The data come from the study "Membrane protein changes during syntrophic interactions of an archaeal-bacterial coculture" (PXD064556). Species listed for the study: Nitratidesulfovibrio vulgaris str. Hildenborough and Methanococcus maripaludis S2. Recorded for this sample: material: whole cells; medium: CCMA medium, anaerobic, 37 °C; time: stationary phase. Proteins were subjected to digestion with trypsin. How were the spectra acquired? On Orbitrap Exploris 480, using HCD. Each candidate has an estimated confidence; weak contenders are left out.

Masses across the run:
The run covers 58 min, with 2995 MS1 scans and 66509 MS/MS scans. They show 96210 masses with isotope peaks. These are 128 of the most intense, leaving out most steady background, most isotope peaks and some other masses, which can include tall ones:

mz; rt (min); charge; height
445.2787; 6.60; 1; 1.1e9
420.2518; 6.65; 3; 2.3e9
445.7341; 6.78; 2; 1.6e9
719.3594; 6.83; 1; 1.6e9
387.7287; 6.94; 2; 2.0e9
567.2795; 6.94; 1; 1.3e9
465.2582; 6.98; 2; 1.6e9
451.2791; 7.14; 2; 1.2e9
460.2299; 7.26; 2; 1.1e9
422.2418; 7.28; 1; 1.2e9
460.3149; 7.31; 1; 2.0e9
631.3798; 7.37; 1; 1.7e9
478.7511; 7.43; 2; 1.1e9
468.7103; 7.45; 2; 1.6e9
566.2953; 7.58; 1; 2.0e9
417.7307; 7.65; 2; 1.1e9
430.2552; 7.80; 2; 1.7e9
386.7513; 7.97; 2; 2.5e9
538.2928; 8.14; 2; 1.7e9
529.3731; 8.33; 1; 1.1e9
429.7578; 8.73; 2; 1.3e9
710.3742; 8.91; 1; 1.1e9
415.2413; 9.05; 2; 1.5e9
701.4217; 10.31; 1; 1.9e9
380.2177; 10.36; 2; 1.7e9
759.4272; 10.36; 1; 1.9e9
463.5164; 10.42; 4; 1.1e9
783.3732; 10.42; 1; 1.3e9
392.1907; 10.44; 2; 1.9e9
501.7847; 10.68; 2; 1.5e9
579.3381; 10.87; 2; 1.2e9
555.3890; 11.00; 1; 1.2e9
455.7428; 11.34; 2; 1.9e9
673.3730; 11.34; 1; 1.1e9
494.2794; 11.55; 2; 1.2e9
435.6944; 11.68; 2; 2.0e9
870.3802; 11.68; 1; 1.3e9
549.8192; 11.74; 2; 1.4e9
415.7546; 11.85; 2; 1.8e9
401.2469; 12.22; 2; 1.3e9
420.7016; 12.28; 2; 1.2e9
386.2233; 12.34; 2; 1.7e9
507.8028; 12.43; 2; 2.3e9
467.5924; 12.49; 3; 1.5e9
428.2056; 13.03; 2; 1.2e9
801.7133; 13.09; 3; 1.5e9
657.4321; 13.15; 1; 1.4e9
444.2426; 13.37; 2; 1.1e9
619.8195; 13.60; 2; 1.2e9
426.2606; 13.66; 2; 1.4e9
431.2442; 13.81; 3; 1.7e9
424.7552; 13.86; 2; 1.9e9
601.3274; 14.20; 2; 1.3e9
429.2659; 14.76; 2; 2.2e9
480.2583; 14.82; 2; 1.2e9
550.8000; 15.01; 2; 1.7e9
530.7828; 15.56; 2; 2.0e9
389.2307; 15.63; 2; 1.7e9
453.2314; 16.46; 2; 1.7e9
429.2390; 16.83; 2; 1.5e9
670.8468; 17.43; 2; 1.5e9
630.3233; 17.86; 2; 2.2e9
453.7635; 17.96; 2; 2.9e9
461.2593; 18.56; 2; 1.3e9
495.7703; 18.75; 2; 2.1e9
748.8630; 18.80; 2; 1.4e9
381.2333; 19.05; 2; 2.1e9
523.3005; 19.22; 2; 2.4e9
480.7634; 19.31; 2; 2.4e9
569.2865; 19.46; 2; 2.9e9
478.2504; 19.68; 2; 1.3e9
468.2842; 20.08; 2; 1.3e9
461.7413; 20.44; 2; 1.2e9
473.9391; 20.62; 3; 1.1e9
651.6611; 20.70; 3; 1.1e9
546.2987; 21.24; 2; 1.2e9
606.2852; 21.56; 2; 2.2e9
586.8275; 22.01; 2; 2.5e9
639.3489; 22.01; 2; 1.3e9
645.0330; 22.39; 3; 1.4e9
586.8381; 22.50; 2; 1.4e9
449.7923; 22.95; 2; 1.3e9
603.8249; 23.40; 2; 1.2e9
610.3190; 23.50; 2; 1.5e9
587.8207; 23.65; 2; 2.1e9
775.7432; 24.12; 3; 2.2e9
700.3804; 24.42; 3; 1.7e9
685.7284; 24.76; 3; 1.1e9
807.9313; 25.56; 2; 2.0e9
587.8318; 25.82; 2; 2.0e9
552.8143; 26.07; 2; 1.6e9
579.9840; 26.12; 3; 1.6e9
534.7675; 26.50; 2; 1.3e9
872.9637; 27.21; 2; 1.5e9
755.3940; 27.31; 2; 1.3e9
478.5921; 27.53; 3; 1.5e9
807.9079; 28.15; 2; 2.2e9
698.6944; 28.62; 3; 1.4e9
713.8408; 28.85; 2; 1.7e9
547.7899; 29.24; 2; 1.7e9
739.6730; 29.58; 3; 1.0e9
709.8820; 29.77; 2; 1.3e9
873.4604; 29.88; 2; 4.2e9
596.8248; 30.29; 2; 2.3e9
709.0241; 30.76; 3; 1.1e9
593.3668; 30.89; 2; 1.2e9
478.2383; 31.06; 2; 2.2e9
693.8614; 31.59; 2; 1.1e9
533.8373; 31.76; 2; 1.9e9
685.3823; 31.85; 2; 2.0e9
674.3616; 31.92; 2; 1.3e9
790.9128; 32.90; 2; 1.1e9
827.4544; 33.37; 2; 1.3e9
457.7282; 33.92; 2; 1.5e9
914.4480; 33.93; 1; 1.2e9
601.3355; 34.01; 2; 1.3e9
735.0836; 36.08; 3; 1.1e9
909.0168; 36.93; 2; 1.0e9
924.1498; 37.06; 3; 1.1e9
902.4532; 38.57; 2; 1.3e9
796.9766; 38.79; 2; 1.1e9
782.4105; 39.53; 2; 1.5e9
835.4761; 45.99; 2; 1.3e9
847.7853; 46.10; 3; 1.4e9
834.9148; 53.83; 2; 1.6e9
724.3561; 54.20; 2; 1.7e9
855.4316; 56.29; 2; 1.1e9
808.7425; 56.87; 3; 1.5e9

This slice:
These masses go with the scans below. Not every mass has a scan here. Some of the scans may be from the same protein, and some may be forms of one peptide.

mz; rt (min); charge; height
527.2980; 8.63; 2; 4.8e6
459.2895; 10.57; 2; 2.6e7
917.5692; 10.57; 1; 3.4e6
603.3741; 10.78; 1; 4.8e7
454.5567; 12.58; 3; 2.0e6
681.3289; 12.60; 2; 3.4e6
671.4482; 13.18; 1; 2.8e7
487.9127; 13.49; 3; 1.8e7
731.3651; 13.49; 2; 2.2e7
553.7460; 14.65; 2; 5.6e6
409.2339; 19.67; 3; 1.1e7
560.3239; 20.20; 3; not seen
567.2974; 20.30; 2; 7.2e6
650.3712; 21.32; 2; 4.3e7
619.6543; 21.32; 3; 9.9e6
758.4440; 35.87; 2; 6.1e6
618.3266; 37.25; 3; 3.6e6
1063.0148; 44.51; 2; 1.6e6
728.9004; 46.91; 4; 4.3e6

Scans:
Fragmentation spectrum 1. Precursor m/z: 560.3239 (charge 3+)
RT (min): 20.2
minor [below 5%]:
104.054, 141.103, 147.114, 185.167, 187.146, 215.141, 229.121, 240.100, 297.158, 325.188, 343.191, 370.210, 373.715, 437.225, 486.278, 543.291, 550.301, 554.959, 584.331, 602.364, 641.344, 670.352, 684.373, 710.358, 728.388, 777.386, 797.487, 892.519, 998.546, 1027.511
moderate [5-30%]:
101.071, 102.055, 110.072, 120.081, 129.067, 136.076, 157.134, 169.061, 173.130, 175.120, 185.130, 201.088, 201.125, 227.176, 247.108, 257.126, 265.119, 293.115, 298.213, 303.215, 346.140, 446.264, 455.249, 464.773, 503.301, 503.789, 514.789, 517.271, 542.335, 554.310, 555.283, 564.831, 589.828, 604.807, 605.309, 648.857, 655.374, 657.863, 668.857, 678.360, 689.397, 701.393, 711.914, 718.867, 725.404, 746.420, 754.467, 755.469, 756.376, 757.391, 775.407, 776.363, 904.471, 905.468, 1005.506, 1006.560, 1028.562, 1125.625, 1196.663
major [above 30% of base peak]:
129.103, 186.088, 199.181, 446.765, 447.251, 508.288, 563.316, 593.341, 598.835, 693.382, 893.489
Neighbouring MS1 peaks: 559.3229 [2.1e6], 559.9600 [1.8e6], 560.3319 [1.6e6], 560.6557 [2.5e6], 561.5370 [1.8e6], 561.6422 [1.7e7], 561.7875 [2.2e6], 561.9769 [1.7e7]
Top candidate: GQALIAPGSSHMLLKR - very strong
From: Protein-glutamate methylesterase/protein-glutamine glutaminase 1 (cheB1, P62636, Nitratidesulfovibrio vulgaris)
Annotation:
ion	m/z
imm(Q)	101.071
imm(M)	104.054
imm(H)	110.072
b2-NH3	169.061
y1	175.120
b2	186.088
b3-NH3	240.100
b3	257.126
internal ALI	298.213
y2	303.215
b4	370.210
y8 2+	486.278
y9 2+	514.789
y10 2+	563.316
y11-H2O 2+	589.828
y11 2+	598.835
y12 2+	655.374
y13 2+	711.914
y6	797.487
y10	1125.625
y11	1196.663

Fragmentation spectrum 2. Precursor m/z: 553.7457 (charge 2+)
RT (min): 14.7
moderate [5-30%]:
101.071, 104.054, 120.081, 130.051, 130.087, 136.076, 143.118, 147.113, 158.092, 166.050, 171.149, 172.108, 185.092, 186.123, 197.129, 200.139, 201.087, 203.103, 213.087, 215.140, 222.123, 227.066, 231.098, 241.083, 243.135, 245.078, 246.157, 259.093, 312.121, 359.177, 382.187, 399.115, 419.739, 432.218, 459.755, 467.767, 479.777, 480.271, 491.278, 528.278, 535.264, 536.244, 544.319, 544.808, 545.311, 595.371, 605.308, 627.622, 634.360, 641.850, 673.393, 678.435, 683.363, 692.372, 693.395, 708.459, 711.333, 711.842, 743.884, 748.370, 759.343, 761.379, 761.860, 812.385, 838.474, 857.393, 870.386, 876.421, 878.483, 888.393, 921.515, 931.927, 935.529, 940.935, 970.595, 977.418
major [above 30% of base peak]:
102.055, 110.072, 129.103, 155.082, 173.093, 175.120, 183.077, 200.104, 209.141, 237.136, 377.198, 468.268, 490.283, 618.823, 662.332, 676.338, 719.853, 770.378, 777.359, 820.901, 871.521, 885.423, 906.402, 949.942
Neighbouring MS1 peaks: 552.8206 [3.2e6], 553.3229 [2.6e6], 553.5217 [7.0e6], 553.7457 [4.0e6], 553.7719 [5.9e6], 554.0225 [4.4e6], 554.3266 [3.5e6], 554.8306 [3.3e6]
Top candidate: EAEDGDIMAR - very strong
From: Protein-glutamate methylesterase/protein-glutamine glutaminase 1 (cheB1, P62636, Nitratidesulfovibrio vulgaris)
Annotation:
ion	m/z
a1	102.055
imm(M)	104.054
y1-NH3	158.092
a2	173.093
y1	175.120
b2-H2O	183.077
b2	201.087
y2	246.157
b3-H2O	312.121
y3	377.198
y4	490.283
y5	605.308
y6	662.332
y7-H2O	759.343
y7	777.359
y8-H2O	888.393
y8	906.402

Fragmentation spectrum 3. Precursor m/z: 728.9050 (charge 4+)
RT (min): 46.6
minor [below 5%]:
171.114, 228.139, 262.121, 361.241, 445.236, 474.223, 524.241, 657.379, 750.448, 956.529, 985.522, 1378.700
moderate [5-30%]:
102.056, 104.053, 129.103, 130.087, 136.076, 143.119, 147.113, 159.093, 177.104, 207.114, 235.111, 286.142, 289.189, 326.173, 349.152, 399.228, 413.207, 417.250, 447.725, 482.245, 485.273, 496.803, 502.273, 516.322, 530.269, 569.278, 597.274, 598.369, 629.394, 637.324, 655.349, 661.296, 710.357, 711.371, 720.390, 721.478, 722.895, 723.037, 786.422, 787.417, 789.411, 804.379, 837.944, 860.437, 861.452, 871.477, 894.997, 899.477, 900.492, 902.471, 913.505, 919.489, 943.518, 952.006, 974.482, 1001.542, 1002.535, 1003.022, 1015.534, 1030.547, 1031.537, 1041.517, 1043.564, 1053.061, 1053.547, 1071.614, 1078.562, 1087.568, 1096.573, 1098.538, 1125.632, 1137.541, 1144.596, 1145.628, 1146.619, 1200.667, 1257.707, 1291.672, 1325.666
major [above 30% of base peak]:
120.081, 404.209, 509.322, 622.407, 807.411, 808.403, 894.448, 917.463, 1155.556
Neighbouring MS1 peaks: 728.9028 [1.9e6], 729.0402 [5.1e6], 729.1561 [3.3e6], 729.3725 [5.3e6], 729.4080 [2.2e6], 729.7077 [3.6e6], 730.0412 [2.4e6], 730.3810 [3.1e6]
Top candidate: ARPAIIVSTTDITEMLEKDAQIVQAAK - very strong
From: histidine kinase (DVU_0582, Q72EJ6, Nitratidesulfovibrio vulgaris)
Annotation:
ion	m/z
imm(E)	102.056
imm(M)	104.053
y1-H2O	129.103
y1-NH3	130.087
y1	147.113
y3	289.189
b7 2+	361.241
y4	417.250
b10-H2O 2+	496.803
internal MLEK	502.273
b5	509.322
y5	516.322
b6	622.407
y6	629.394
y12 2+	657.379
b7	721.478
y13 2+	722.895
y14 2+	787.417
y15 2+	837.944
y9	943.518
y17 2+	952.006
b18 2+	985.522
y18 2+	1002.535
y19 2+	1053.061
y10	1071.614
b20 2+	1078.562
y20-H2O 2+	1087.568
y20 2+	1096.573
b11	1125.632
y11	1200.667

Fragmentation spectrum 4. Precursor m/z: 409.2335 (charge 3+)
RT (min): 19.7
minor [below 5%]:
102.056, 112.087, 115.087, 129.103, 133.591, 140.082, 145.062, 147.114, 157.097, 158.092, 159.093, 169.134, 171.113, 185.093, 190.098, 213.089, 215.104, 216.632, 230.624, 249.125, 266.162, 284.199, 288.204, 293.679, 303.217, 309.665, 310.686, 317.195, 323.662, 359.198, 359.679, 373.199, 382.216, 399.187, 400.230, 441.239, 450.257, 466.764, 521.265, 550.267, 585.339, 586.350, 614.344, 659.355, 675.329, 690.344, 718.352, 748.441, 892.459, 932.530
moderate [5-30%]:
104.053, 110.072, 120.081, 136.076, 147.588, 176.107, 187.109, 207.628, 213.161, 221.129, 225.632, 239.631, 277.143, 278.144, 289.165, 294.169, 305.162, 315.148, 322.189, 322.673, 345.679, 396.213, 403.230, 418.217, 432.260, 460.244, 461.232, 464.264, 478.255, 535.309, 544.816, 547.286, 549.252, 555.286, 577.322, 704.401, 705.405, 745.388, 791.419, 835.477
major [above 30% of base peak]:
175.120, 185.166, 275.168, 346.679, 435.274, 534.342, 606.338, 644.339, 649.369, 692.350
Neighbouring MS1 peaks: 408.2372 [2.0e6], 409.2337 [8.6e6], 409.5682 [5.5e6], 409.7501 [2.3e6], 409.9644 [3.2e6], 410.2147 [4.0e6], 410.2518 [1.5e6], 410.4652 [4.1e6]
Top candidate: HRPSVDVLFR - very strong
From: Protein-glutamate methylesterase/protein-glutamine glutaminase 1 (cheB1, P62636, Nitratidesulfovibrio vulgaris)
Annotation:
ion	m/z
imm(H)	110.072
imm(R-NH3)	112.087
imm(F)	120.081
b2 2+	147.588
internal PS-CO	157.097
y1-NH3	158.092
y1	175.120
internal PS	185.093
b3-H2O 2+	187.109
internal VD	215.104
b4-H2O 2+	230.624
b4 2+	239.631
b2-NH3	277.143
b5 2+	289.165
b2	294.169
y2-NH3	305.162
y2	322.189
b6 2+	346.679
b7 2+	396.213
internal PSVD	399.187
parent-H2O 3+	403.230
y3	435.274
a4	450.257
b4-H2O	460.244
b4-NH3	461.232
y8 2+	466.764
b4	478.255
y4	534.342
y9 2+	544.816
b5	577.322
y5	649.369
b6-NH3	675.329
b6	692.350
y6	748.441
b7	791.419
y7	835.477
y8	932.530
Probably co-isolated: LVAAFAAR, 2+, precursor 409.75. Ions: b2 213.161, b3 284.199, y3 317.195, y4 464.264, y6 606.338, y7 705.405

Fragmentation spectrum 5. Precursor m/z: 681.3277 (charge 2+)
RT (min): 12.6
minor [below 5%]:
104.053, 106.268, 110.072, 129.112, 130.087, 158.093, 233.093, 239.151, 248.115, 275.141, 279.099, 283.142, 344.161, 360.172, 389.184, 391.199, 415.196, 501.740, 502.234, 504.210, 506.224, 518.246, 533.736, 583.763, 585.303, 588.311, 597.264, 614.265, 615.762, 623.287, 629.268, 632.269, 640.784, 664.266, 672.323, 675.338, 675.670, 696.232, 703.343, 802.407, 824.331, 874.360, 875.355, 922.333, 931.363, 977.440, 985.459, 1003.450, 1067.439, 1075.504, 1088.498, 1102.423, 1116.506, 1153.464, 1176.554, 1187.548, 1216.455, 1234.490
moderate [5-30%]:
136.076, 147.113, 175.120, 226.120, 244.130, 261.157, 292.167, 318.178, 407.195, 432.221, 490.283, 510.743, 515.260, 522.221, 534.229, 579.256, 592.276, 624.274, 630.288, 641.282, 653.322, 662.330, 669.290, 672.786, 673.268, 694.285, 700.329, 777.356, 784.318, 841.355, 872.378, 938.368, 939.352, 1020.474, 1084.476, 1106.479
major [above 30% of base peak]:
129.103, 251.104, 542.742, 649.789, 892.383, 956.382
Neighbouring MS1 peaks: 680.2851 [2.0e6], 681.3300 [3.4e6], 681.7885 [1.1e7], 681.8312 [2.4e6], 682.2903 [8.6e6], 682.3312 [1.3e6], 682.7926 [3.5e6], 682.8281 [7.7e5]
Relative to scan 2, this peptide measures about 255.16 Da heavier. The peaks in common include scan 2's y1, y4, y6 and y7.
Top candidate: VREAEDGDIMAR - strong
From: Protein-glutamate methylesterase/protein-glutamine glutaminase 1 (cheB1, P62636, Nitratidesulfovibrio vulgaris)
Annotation:
ion	m/z
imm(M)	104.053
imm(R)	129.112
y1-NH3	158.093
y1	175.120
b2-NH3	239.151
y3-NH3	360.172
y7 2+	389.184
y4	490.283
b5	585.303
y11-NH3 2+	623.287
y6	662.330
parent-H2O 2+	672.323
b6	700.329
y7	777.356
b8	872.378
y9	977.440
b9	985.459
y10	1106.479
b10	1116.506
b11	1187.548
Probably co-isolated: DYKDFDM[Oxidation]NGNK, 2+, precursor 681.79. Ions: y1 147.113, y2 261.157, b2 279.099, y3 318.178, b3 407.195, y4 432.221, b4 522.221, y5 579.256, b5 669.290, y6 694.285, b6 784.318, y7 841.355, y8 956.382, y9 1084.476, b9 1102.423, b10 1216.455

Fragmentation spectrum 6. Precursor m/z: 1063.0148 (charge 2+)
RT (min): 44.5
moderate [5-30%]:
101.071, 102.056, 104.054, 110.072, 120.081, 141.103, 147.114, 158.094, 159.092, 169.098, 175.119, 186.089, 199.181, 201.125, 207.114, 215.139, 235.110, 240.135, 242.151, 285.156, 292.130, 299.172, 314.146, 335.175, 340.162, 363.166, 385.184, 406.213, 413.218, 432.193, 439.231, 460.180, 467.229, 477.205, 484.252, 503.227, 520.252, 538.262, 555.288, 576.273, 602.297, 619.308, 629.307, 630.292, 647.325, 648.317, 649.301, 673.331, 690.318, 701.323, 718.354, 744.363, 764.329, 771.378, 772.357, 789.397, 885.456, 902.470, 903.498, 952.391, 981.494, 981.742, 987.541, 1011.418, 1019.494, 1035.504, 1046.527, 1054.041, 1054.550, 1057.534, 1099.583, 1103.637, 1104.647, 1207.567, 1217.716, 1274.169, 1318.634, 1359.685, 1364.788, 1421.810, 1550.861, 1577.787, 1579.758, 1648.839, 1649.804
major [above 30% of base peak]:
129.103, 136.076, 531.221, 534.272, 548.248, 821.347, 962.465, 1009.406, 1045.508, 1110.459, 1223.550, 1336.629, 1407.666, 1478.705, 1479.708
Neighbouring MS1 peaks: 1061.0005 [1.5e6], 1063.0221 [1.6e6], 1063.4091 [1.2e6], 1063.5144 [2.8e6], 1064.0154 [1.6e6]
Top candidate: YAGANAVAAILTGMGDDGAAGMK - very strong
From: Protein-glutamate methylesterase/protein-glutamine glutaminase 1 (cheB1, P62636, Nitratidesulfovibrio vulgaris)
Annotation:
ion	m/z
imm(M)	104.054
y1-H2O	129.103
imm(Y)	136.076
y1	147.114
internal AN-CO	158.094
internal AN	186.089
a2	207.114
internal LT	215.139
b2	235.110
internal AVA	242.151
internal NAV	285.156
b3	292.130
internal AGAN	314.146
y3	335.175
b4	363.166
y4	406.213
b5-NH3	460.180
b5	477.205
a6	520.252
b6-NH3	531.221
y6	534.272
b6	548.248
b7-H2O	629.307
b7-NH3	630.292
b7	647.325
y7	649.301
b8-NH3	701.323
b8	718.354
y8	764.329
b9-H2O	771.378
b9-NH3	772.357
b9	789.397
y9	821.347
b10-NH3	885.456
b10	902.470
y10	952.391
y11	1009.406
b12-NH3	1099.583
y12	1110.459
y13	1223.550
y14-H2O	1318.634
y14	1336.629
y15	1407.666
y16	1478.705
y16 isotope	1479.708
y17	1577.787

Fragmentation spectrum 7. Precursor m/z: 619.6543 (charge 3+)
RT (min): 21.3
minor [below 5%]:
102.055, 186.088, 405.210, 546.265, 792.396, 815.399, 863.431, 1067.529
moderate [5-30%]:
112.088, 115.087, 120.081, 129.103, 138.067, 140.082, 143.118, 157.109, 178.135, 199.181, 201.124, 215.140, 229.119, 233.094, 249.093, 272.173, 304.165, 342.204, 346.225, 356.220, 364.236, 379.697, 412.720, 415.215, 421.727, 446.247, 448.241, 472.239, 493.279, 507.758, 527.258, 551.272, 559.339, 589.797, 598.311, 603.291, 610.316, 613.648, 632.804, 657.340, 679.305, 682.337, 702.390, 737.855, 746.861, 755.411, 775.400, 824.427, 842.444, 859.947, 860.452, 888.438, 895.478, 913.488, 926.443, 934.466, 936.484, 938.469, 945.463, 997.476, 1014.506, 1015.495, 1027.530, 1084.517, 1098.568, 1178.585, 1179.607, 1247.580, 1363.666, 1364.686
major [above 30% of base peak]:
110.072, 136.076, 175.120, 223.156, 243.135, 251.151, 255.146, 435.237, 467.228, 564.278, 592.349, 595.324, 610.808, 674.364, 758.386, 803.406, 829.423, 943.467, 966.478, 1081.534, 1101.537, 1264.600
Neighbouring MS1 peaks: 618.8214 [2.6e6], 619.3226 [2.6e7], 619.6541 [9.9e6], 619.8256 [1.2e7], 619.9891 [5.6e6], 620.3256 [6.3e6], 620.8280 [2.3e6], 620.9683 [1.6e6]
Top candidate: no confident match
A peptide near this m/z would explain some peaks: HIIEVYSANAYKYER, 3+, precursor 619.32. Ions: y1 175.120, b2 251.151, b3 364.236, y3 467.228, b4 493.279, b5 592.349, y4 595.324, b6 755.411, y5 758.386, y6 829.423, b7 842.444, y7 943.467, y8 1014.506, y9 1101.537, y10 1264.600, y11 1363.666

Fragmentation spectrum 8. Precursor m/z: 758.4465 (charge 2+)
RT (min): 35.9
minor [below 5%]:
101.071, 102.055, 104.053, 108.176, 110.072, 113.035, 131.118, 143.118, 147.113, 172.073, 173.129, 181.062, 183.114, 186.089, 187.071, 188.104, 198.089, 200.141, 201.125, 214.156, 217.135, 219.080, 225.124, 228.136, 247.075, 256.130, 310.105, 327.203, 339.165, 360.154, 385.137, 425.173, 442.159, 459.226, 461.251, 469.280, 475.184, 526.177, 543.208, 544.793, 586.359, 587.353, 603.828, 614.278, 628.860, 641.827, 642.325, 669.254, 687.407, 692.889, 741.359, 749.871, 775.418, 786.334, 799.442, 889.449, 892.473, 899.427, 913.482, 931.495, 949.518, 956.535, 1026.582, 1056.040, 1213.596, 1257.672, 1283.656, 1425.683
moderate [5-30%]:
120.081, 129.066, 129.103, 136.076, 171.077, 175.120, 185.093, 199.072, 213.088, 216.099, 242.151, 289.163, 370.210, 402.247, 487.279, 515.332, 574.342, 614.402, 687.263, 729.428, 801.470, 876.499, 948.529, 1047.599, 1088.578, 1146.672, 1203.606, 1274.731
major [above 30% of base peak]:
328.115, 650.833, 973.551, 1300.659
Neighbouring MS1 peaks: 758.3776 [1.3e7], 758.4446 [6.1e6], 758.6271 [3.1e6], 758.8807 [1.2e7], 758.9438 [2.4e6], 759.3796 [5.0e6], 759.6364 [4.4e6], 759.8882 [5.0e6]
Top candidate: LQQVVFNIITNAR - strong
From: histidine kinase (DVU_0582, Q72EJ6, Nitratidesulfovibrio vulgaris)
Annotation:
ion	m/z
imm(Q)	101.071
imm(F)	120.081
y1	175.120
a2	214.156
b2-NH3	225.124
b2	242.151
b3	370.210
y4	461.251
b4	469.280
y5	574.342
y11-H2O 2+	628.860
y12-H2O 2+	692.889
y7	801.470
y8-NH3	931.495
y8	948.529
y9	1047.599
y10	1146.672
y11	1274.731

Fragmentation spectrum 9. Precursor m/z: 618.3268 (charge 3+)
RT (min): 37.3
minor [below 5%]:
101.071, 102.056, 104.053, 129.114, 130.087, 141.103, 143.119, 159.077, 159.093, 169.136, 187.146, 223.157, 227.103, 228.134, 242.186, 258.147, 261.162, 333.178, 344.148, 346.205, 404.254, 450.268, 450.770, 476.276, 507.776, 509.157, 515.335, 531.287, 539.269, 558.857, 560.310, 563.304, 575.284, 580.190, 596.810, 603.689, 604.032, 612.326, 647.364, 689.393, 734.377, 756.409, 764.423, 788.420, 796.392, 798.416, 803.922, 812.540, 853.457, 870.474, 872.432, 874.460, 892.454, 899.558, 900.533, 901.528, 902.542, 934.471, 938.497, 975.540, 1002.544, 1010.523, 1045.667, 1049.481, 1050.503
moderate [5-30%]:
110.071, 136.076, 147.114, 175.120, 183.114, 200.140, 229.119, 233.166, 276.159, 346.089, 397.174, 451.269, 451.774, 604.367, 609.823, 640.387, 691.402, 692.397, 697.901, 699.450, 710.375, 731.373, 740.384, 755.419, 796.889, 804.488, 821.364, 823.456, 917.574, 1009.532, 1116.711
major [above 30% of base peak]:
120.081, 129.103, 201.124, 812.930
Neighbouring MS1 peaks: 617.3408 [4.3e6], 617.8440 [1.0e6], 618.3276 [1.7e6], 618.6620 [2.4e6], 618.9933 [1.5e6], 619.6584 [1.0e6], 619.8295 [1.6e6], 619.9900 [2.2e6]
Top candidate: DLDDDYAKILSSLKEK - very strong
From: Cell division protein SepF (MMP1643, Q6LWR4, Methanococcus maripaludis)
Annotation:
ion	m/z
imm(E)	102.056
y1-H2O	129.103
y1-NH3	130.087
imm(Y)	136.076
y1	147.114
internal AK	200.140
a2	201.124
b2	229.119
internal KI	242.186
y2-H2O	258.147
y2	276.159
b3	344.148
internal DDD	346.089
y6 2+	346.205
y3	404.254
internal DDDY	509.157
y10 2+	558.857
y5	604.367
parent-H2O 3+	612.326
y11 2+	640.387
y12-NH3 2+	689.393
y6	691.402
y12 2+	697.901
y13 2+	755.419
y14-H2O 2+	803.922
y7	804.488
y14 2+	812.930
y8-H2O	899.558
y8	917.574
y9	1045.667
b9	1049.481
y10	1116.711

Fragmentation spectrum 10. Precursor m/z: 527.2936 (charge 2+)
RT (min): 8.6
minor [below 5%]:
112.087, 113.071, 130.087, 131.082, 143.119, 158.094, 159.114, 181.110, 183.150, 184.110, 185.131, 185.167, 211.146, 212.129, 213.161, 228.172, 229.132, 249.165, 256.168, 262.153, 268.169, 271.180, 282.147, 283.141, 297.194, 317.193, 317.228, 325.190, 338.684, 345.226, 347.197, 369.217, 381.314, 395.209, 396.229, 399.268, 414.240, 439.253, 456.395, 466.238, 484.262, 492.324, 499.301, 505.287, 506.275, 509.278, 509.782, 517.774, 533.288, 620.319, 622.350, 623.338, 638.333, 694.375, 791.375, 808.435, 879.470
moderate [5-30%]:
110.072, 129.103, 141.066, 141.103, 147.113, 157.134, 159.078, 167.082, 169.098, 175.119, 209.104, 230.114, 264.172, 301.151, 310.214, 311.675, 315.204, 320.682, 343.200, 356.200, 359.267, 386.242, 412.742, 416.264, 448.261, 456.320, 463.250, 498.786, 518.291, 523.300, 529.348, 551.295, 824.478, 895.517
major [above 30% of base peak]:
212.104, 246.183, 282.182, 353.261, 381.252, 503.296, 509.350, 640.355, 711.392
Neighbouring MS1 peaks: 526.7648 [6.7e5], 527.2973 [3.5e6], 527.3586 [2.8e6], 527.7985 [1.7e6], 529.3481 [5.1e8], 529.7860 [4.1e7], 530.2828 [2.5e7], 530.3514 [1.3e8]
Top candidate: GTAIAHSVAAR - strong
From: histidine kinase (DVU_0582, Q72EJ6, Nitratidesulfovibrio vulgaris)
Annotation:
ion	m/z
imm(H)	110.072
imm(R-NH3)	112.087
a2	131.082
b2-H2O	141.066
internal AI-CO	157.134
y1-NH3	158.094
b2	159.078
y1	175.119
internal AH-CO	181.110
internal AI	185.131
internal AH	209.104
b3-H2O	212.104
y2-NH3	229.132
b3	230.114
internal AIA	256.168
y6-H2O 2+	311.675
a4	315.204
y3	317.193
y6 2+	320.682
b4-H2O	325.190
b4	343.200
y7-H2O 2+	347.197
y7 2+	356.200
a5	386.242
b5-H2O	396.229
y8 2+	412.742
b5	414.240
y4	416.264
y9-H2O 2+	439.253
y9 2+	448.261
y10 2+	498.786
y5	503.296
parent-H2O 2+	518.291
a6	523.300
b6-H2O	533.288
b6	551.295
b7-H2O	620.319
y6-H2O	622.350
b7	638.333
y6	640.355
y7	711.392
b9	808.435
y8	824.478
b10	879.470
y9	895.517

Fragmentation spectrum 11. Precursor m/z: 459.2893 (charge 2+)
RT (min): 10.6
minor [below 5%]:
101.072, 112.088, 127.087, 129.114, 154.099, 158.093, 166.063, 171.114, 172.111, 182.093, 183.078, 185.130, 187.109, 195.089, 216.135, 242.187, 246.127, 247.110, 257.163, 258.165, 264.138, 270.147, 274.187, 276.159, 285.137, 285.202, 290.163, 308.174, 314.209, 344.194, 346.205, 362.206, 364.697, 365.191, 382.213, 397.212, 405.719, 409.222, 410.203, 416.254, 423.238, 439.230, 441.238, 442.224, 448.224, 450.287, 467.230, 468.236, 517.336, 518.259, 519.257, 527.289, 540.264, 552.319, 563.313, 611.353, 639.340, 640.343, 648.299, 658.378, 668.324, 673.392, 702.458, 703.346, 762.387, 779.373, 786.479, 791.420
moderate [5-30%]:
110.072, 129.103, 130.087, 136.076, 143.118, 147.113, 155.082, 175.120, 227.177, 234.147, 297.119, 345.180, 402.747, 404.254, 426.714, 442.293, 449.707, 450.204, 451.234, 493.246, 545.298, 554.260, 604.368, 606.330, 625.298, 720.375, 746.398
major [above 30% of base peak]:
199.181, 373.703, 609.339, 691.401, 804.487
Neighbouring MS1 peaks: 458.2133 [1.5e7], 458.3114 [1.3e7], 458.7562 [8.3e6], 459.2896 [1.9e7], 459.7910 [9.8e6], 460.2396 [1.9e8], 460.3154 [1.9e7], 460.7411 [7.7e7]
Compared with scan 9, the neutral mass is about 935.39 Da lighter. The peaks in common include that scan's y1, y2, y3, y5, y6, y6 2+ and y7.
Top candidate: ILSSLKEK - very strong
From: Cell division protein SepF (MMP1643, Q6LWR4, Methanococcus maripaludis)
Annotation:
ion	m/z
y1-H2O	129.103
y1-NH3	130.087
y1	147.113
a2	199.181
b2	227.177
y2	276.159
b3	314.209
y6 2+	346.205
y7 2+	402.747
y3	404.254
internal SSLK	416.254
parent-H2O 2+	450.287
y4	517.336
y5	604.368
y6-H2O	673.392
y6	691.401
y7-H2O	786.479
y7	804.487
Probably co-isolated: AVHGLYTR, 2+, precursor 458.76. Ions: b2 171.114, y1 175.120, b3 308.174, y3 439.230, y4 552.319, y5 609.339, y6 746.398

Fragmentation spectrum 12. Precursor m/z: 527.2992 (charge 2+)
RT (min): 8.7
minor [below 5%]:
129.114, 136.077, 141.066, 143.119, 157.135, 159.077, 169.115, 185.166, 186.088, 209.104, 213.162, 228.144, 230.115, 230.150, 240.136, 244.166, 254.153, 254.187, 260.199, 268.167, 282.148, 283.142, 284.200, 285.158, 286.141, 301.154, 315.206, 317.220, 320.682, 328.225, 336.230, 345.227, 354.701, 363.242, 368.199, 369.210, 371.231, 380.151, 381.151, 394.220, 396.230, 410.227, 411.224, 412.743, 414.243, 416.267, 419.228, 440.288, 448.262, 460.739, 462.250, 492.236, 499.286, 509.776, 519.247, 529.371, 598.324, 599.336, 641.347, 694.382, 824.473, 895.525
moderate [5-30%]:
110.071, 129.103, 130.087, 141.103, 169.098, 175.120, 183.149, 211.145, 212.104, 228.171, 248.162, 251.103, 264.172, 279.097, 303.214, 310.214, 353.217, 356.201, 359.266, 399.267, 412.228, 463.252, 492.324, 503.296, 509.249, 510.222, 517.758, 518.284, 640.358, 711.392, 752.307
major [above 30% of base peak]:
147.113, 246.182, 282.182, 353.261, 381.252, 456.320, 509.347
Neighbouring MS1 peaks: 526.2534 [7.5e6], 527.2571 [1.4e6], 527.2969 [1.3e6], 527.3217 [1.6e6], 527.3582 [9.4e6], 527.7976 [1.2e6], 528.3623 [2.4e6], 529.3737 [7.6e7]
Same precursor as scan 10 and at about the same time. Recurring here: that scan's y6, y6 2+, y7, y7 2+, y8, y8 2+, y9 and y9 2+.
Top candidate: GTAIAHSVAAR - strong
From: histidine kinase (DVU_0582, Q72EJ6, Nitratidesulfovibrio vulgaris)
Annotation:
ion	m/z
imm(H)	110.071
imm(R)	129.114
b2-H2O	141.066
b2	159.077
y1	175.120
b3-H2O	212.104
b3	230.115
y6 2+	320.682
y7 2+	356.201
b5-H2O	396.230
y8 2+	412.743
b5	414.243
y4	416.267
y9 2+	448.262
y5	503.296
parent-H2O 2+	518.284
y6	640.358
y7	711.392
y8	824.473
y9	895.525

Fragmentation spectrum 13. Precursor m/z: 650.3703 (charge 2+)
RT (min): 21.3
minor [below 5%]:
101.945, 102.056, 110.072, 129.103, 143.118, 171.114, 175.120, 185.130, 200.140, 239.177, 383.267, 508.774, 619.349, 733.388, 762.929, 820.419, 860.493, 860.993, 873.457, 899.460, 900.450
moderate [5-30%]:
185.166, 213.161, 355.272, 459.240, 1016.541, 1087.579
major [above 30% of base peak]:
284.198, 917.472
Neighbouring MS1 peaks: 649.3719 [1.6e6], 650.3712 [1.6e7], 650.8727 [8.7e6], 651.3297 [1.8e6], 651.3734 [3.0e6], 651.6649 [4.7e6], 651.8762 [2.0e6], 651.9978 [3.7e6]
Top candidate: VLAVPSNTTIER - very strong
From: Cell division protein SepF (MMP1643, Q6LWR4, Methanococcus maripaludis)
Annotation:
ion	m/z
imm(E)	102.056
internal AV-CO	143.118
internal AV	171.114
y1	175.120
internal LA	185.130
a2	185.166
b2	213.161
b3	284.198
a4	355.272
b4	383.267
y8 2+	459.240
y9 2+	508.774
y5	619.349
y6	733.388
y7	820.419
y8-H2O	899.460
y8-NH3	900.450
y8	917.472
y9	1016.541
y10	1087.579

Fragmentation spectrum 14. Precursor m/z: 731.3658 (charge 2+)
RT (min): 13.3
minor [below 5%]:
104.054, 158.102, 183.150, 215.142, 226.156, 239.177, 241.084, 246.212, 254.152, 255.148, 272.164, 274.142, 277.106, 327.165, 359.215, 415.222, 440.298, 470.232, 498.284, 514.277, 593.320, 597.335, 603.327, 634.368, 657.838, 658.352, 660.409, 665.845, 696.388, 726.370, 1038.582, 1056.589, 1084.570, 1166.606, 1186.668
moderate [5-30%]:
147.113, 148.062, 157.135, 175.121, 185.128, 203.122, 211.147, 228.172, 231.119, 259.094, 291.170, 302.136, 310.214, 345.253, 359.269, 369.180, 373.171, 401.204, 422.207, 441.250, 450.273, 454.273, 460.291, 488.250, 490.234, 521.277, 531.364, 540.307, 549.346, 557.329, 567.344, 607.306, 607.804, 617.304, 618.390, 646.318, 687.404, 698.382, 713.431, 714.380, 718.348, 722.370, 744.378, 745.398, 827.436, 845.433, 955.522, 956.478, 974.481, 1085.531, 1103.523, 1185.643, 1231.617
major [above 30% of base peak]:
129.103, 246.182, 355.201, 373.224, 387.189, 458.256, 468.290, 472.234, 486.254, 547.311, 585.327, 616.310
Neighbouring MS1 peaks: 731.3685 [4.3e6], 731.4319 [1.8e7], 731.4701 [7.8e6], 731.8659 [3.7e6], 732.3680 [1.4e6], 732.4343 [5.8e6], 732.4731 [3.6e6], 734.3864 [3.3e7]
Top candidate: MVKEETPKIEEE - very strong
From: Cell division protein SepF (MMP1643, Q6LWR4, Methanococcus maripaludis)
Annotation:
ion	m/z
imm(M)	104.054
y1	148.062
a2	203.122
b2	231.119
y2-H2O	259.094
y2	277.106
b3	359.215
b4	488.250
b10 2+	593.320
y10-H2O 2+	607.306
y10-NH3 2+	607.804
y10 2+	616.310
b5	617.304
b11 2+	657.838
y11 2+	665.845
b6	718.348
parent-H2O 2+	722.370
y6-H2O	726.370
y6	744.378
y7	845.433
y8-H2O	956.478
y8	974.481
b9-H2O	1038.582
b9	1056.589
y9	1103.523
b10	1185.643
y10	1231.617

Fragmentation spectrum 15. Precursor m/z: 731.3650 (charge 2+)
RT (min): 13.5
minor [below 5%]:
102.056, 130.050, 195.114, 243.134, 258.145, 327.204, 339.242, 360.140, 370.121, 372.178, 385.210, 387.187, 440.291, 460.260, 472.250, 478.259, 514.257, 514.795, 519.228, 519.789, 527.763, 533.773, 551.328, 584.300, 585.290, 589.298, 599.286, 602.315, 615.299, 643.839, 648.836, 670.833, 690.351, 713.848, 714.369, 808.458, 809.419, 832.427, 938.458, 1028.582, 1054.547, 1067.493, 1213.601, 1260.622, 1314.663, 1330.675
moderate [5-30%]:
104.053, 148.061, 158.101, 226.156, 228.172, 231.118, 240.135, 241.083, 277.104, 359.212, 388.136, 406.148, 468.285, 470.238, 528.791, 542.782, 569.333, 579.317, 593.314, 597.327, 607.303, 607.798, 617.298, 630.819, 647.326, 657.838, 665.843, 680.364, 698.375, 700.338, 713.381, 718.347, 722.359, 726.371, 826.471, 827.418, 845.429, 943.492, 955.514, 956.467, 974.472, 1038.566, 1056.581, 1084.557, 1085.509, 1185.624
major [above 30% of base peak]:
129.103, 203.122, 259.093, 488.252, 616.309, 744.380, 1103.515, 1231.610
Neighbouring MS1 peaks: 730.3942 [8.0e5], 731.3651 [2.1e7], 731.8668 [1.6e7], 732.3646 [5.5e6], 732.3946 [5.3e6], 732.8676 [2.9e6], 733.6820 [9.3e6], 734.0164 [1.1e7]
Same precursor as scan 14 and at about the same time. Shared peaks include scan 14's y2, y6, y7, y8, y9, y10, y10 2+ and y11 2+.
Top candidate: MVKEETPKIEEE - very strong
From: Cell division protein SepF (MMP1643, Q6LWR4, Methanococcus maripaludis)
Annotation:
ion	m/z
imm(E)	102.056
imm(M)	104.053
y1-H2O	130.050
y1	148.061
a2	203.122
internal PK	226.156
internal VK	228.172
b2	231.118
internal KE-H2O	240.135
internal IE	243.134
internal KE	258.145
y2-H2O	259.093
y2	277.104
internal TPK	327.204
internal PKI	339.242
b3	359.212
internal EET	360.140
internal IEE	372.178
internal KEE	387.187
y3-H2O	388.136
y3	406.148
internal TPKI	440.291
a4	460.260
internal PKIE	468.285
b8 2+	472.250
b4	488.252
y4	519.228
b9-H2O 2+	519.789
b9 2+	528.791
b10 2+	593.314
internal PKIEE	597.327
b5-H2O	599.286
y10-H2O 2+	607.303
y10-NH3 2+	607.798
y10 2+	616.309
b5	617.298
y5	647.326
b11-H2O 2+	648.836
b11 2+	657.838
y11 2+	665.843
a6	690.351
b6-H2O	700.338
b6	718.347
parent-H2O 2+	722.359
y6-H2O	726.371
y6	744.380
y7-H2O	827.418
y7	845.429
b8	943.492
y8-H2O	956.467
y8	974.472
a9	1028.582
b9-H2O	1038.566
b9	1056.581
y9-H2O	1085.509
y9	1103.515
b10	1185.624
y10-H2O	1213.601
y10	1231.610
b11	1314.663
y11	1330.675

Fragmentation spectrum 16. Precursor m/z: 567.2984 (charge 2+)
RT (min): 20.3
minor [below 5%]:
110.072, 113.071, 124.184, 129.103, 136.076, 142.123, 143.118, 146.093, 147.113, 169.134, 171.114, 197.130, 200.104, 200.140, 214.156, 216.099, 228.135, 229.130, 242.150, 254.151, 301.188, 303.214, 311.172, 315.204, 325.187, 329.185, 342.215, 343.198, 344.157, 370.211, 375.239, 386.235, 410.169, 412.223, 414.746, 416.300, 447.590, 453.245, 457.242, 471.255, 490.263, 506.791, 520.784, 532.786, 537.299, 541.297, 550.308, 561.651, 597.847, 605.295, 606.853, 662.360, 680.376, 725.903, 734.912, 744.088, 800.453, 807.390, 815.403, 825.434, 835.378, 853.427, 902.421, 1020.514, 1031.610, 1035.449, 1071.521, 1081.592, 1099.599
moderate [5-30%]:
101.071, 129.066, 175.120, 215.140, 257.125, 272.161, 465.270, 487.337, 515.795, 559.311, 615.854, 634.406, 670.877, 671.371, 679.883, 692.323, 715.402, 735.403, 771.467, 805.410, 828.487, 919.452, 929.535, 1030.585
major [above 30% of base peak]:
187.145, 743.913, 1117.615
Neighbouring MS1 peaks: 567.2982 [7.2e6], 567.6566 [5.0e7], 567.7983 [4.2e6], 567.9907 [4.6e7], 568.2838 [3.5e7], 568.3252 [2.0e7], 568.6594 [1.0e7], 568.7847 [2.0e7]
Top candidate: LTNISDDLSR - very strong
From: histidine kinase (DVU_0582, Q72EJ6, Nitratidesulfovibrio vulgaris)
Annotation:
ion	m/z
y1	175.120
a2	187.145
b2-H2O	197.130
b2	215.140
a3	301.188
b3-H2O	311.172
b3	329.185
y3	375.239
y4	490.263
y5	605.295
y6	692.323
y7	805.410
y8-NH3	902.421
y8	919.452
y9	1020.514
Probably co-isolated: TLGAQISTTGHFAIKR, 3+, precursor 567.66. Ions: b3 272.161, y2 303.214, b4 343.198, y3 416.300, b5 471.255, y4 487.337, y5 634.406, b7 671.371, y6 771.467, y7 828.487, y8 929.535, y9 1030.585, y10 1117.615

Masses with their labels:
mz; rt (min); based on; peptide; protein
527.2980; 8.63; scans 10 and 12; GTAIAHSVAAR; histidine kinase (Q72EJ6)
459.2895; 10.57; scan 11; ILSSLKEK; Cell division protein SepF (Q6LWR4)
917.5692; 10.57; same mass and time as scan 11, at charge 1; ILSSLKEK; Cell division protein SepF (Q6LWR4)
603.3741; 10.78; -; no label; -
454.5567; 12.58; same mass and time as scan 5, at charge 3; VREAEDGDIMAR; cheB1
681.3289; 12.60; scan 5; VREAEDGDIMAR; cheB1
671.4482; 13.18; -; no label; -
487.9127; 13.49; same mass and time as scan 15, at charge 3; MVKEETPKIEEE; Cell division protein SepF (Q6LWR4)
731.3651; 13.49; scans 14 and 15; MVKEETPKIEEE; Cell division protein SepF (Q6LWR4)
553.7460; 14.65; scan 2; EAEDGDIMAR; cheB1
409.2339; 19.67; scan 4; HRPSVDVLFR; cheB1
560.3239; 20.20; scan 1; GQALIAPGSSHMLLKR; cheB1
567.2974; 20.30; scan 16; LTNISDDLSR; histidine kinase (Q72EJ6)
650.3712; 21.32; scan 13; VLAVPSNTTIER; Cell division protein SepF (Q6LWR4)
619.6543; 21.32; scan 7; no label; -
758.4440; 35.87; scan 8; LQQVVFNIITNAR; histidine kinase (Q72EJ6)
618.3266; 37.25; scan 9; DLDDDYAKILSSLKEK; Cell division protein SepF (Q6LWR4)
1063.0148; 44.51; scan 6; YAGANAVAAILTGMGDDGAAGMK; cheB1
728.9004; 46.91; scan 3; ARPAIIVSTTDITEMLEKDAQIVQAAK; histidine kinase (Q72EJ6)

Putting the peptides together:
- Scans 1, 2, 4, 5 and 6: 5 peptides of Protein-glutamate methylesterase/protein-glutamine glutaminase 1 (cheB1, P62636, Nitratidesulfovibrio vulgaris). These scans cover residues 224-251, 269-278 and 283-305 of its 357 residues.
- Scans 3, 8, 10, 12 and 16: 4 peptides of histidine kinase (DVU_0582, Q72EJ6, Nitratidesulfovibrio vulgaris). These scans cover residues 50-60, 205-214, 403-429 and 550-562 of its 672 residues.
- Scans 9, 11, 13, 14 and 15: 4 peptides of Cell division protein SepF (MMP1643, Q6LWR4, Methanococcus maripaludis). These scans cover residues 75-90 and 106-129 of its 129 residues.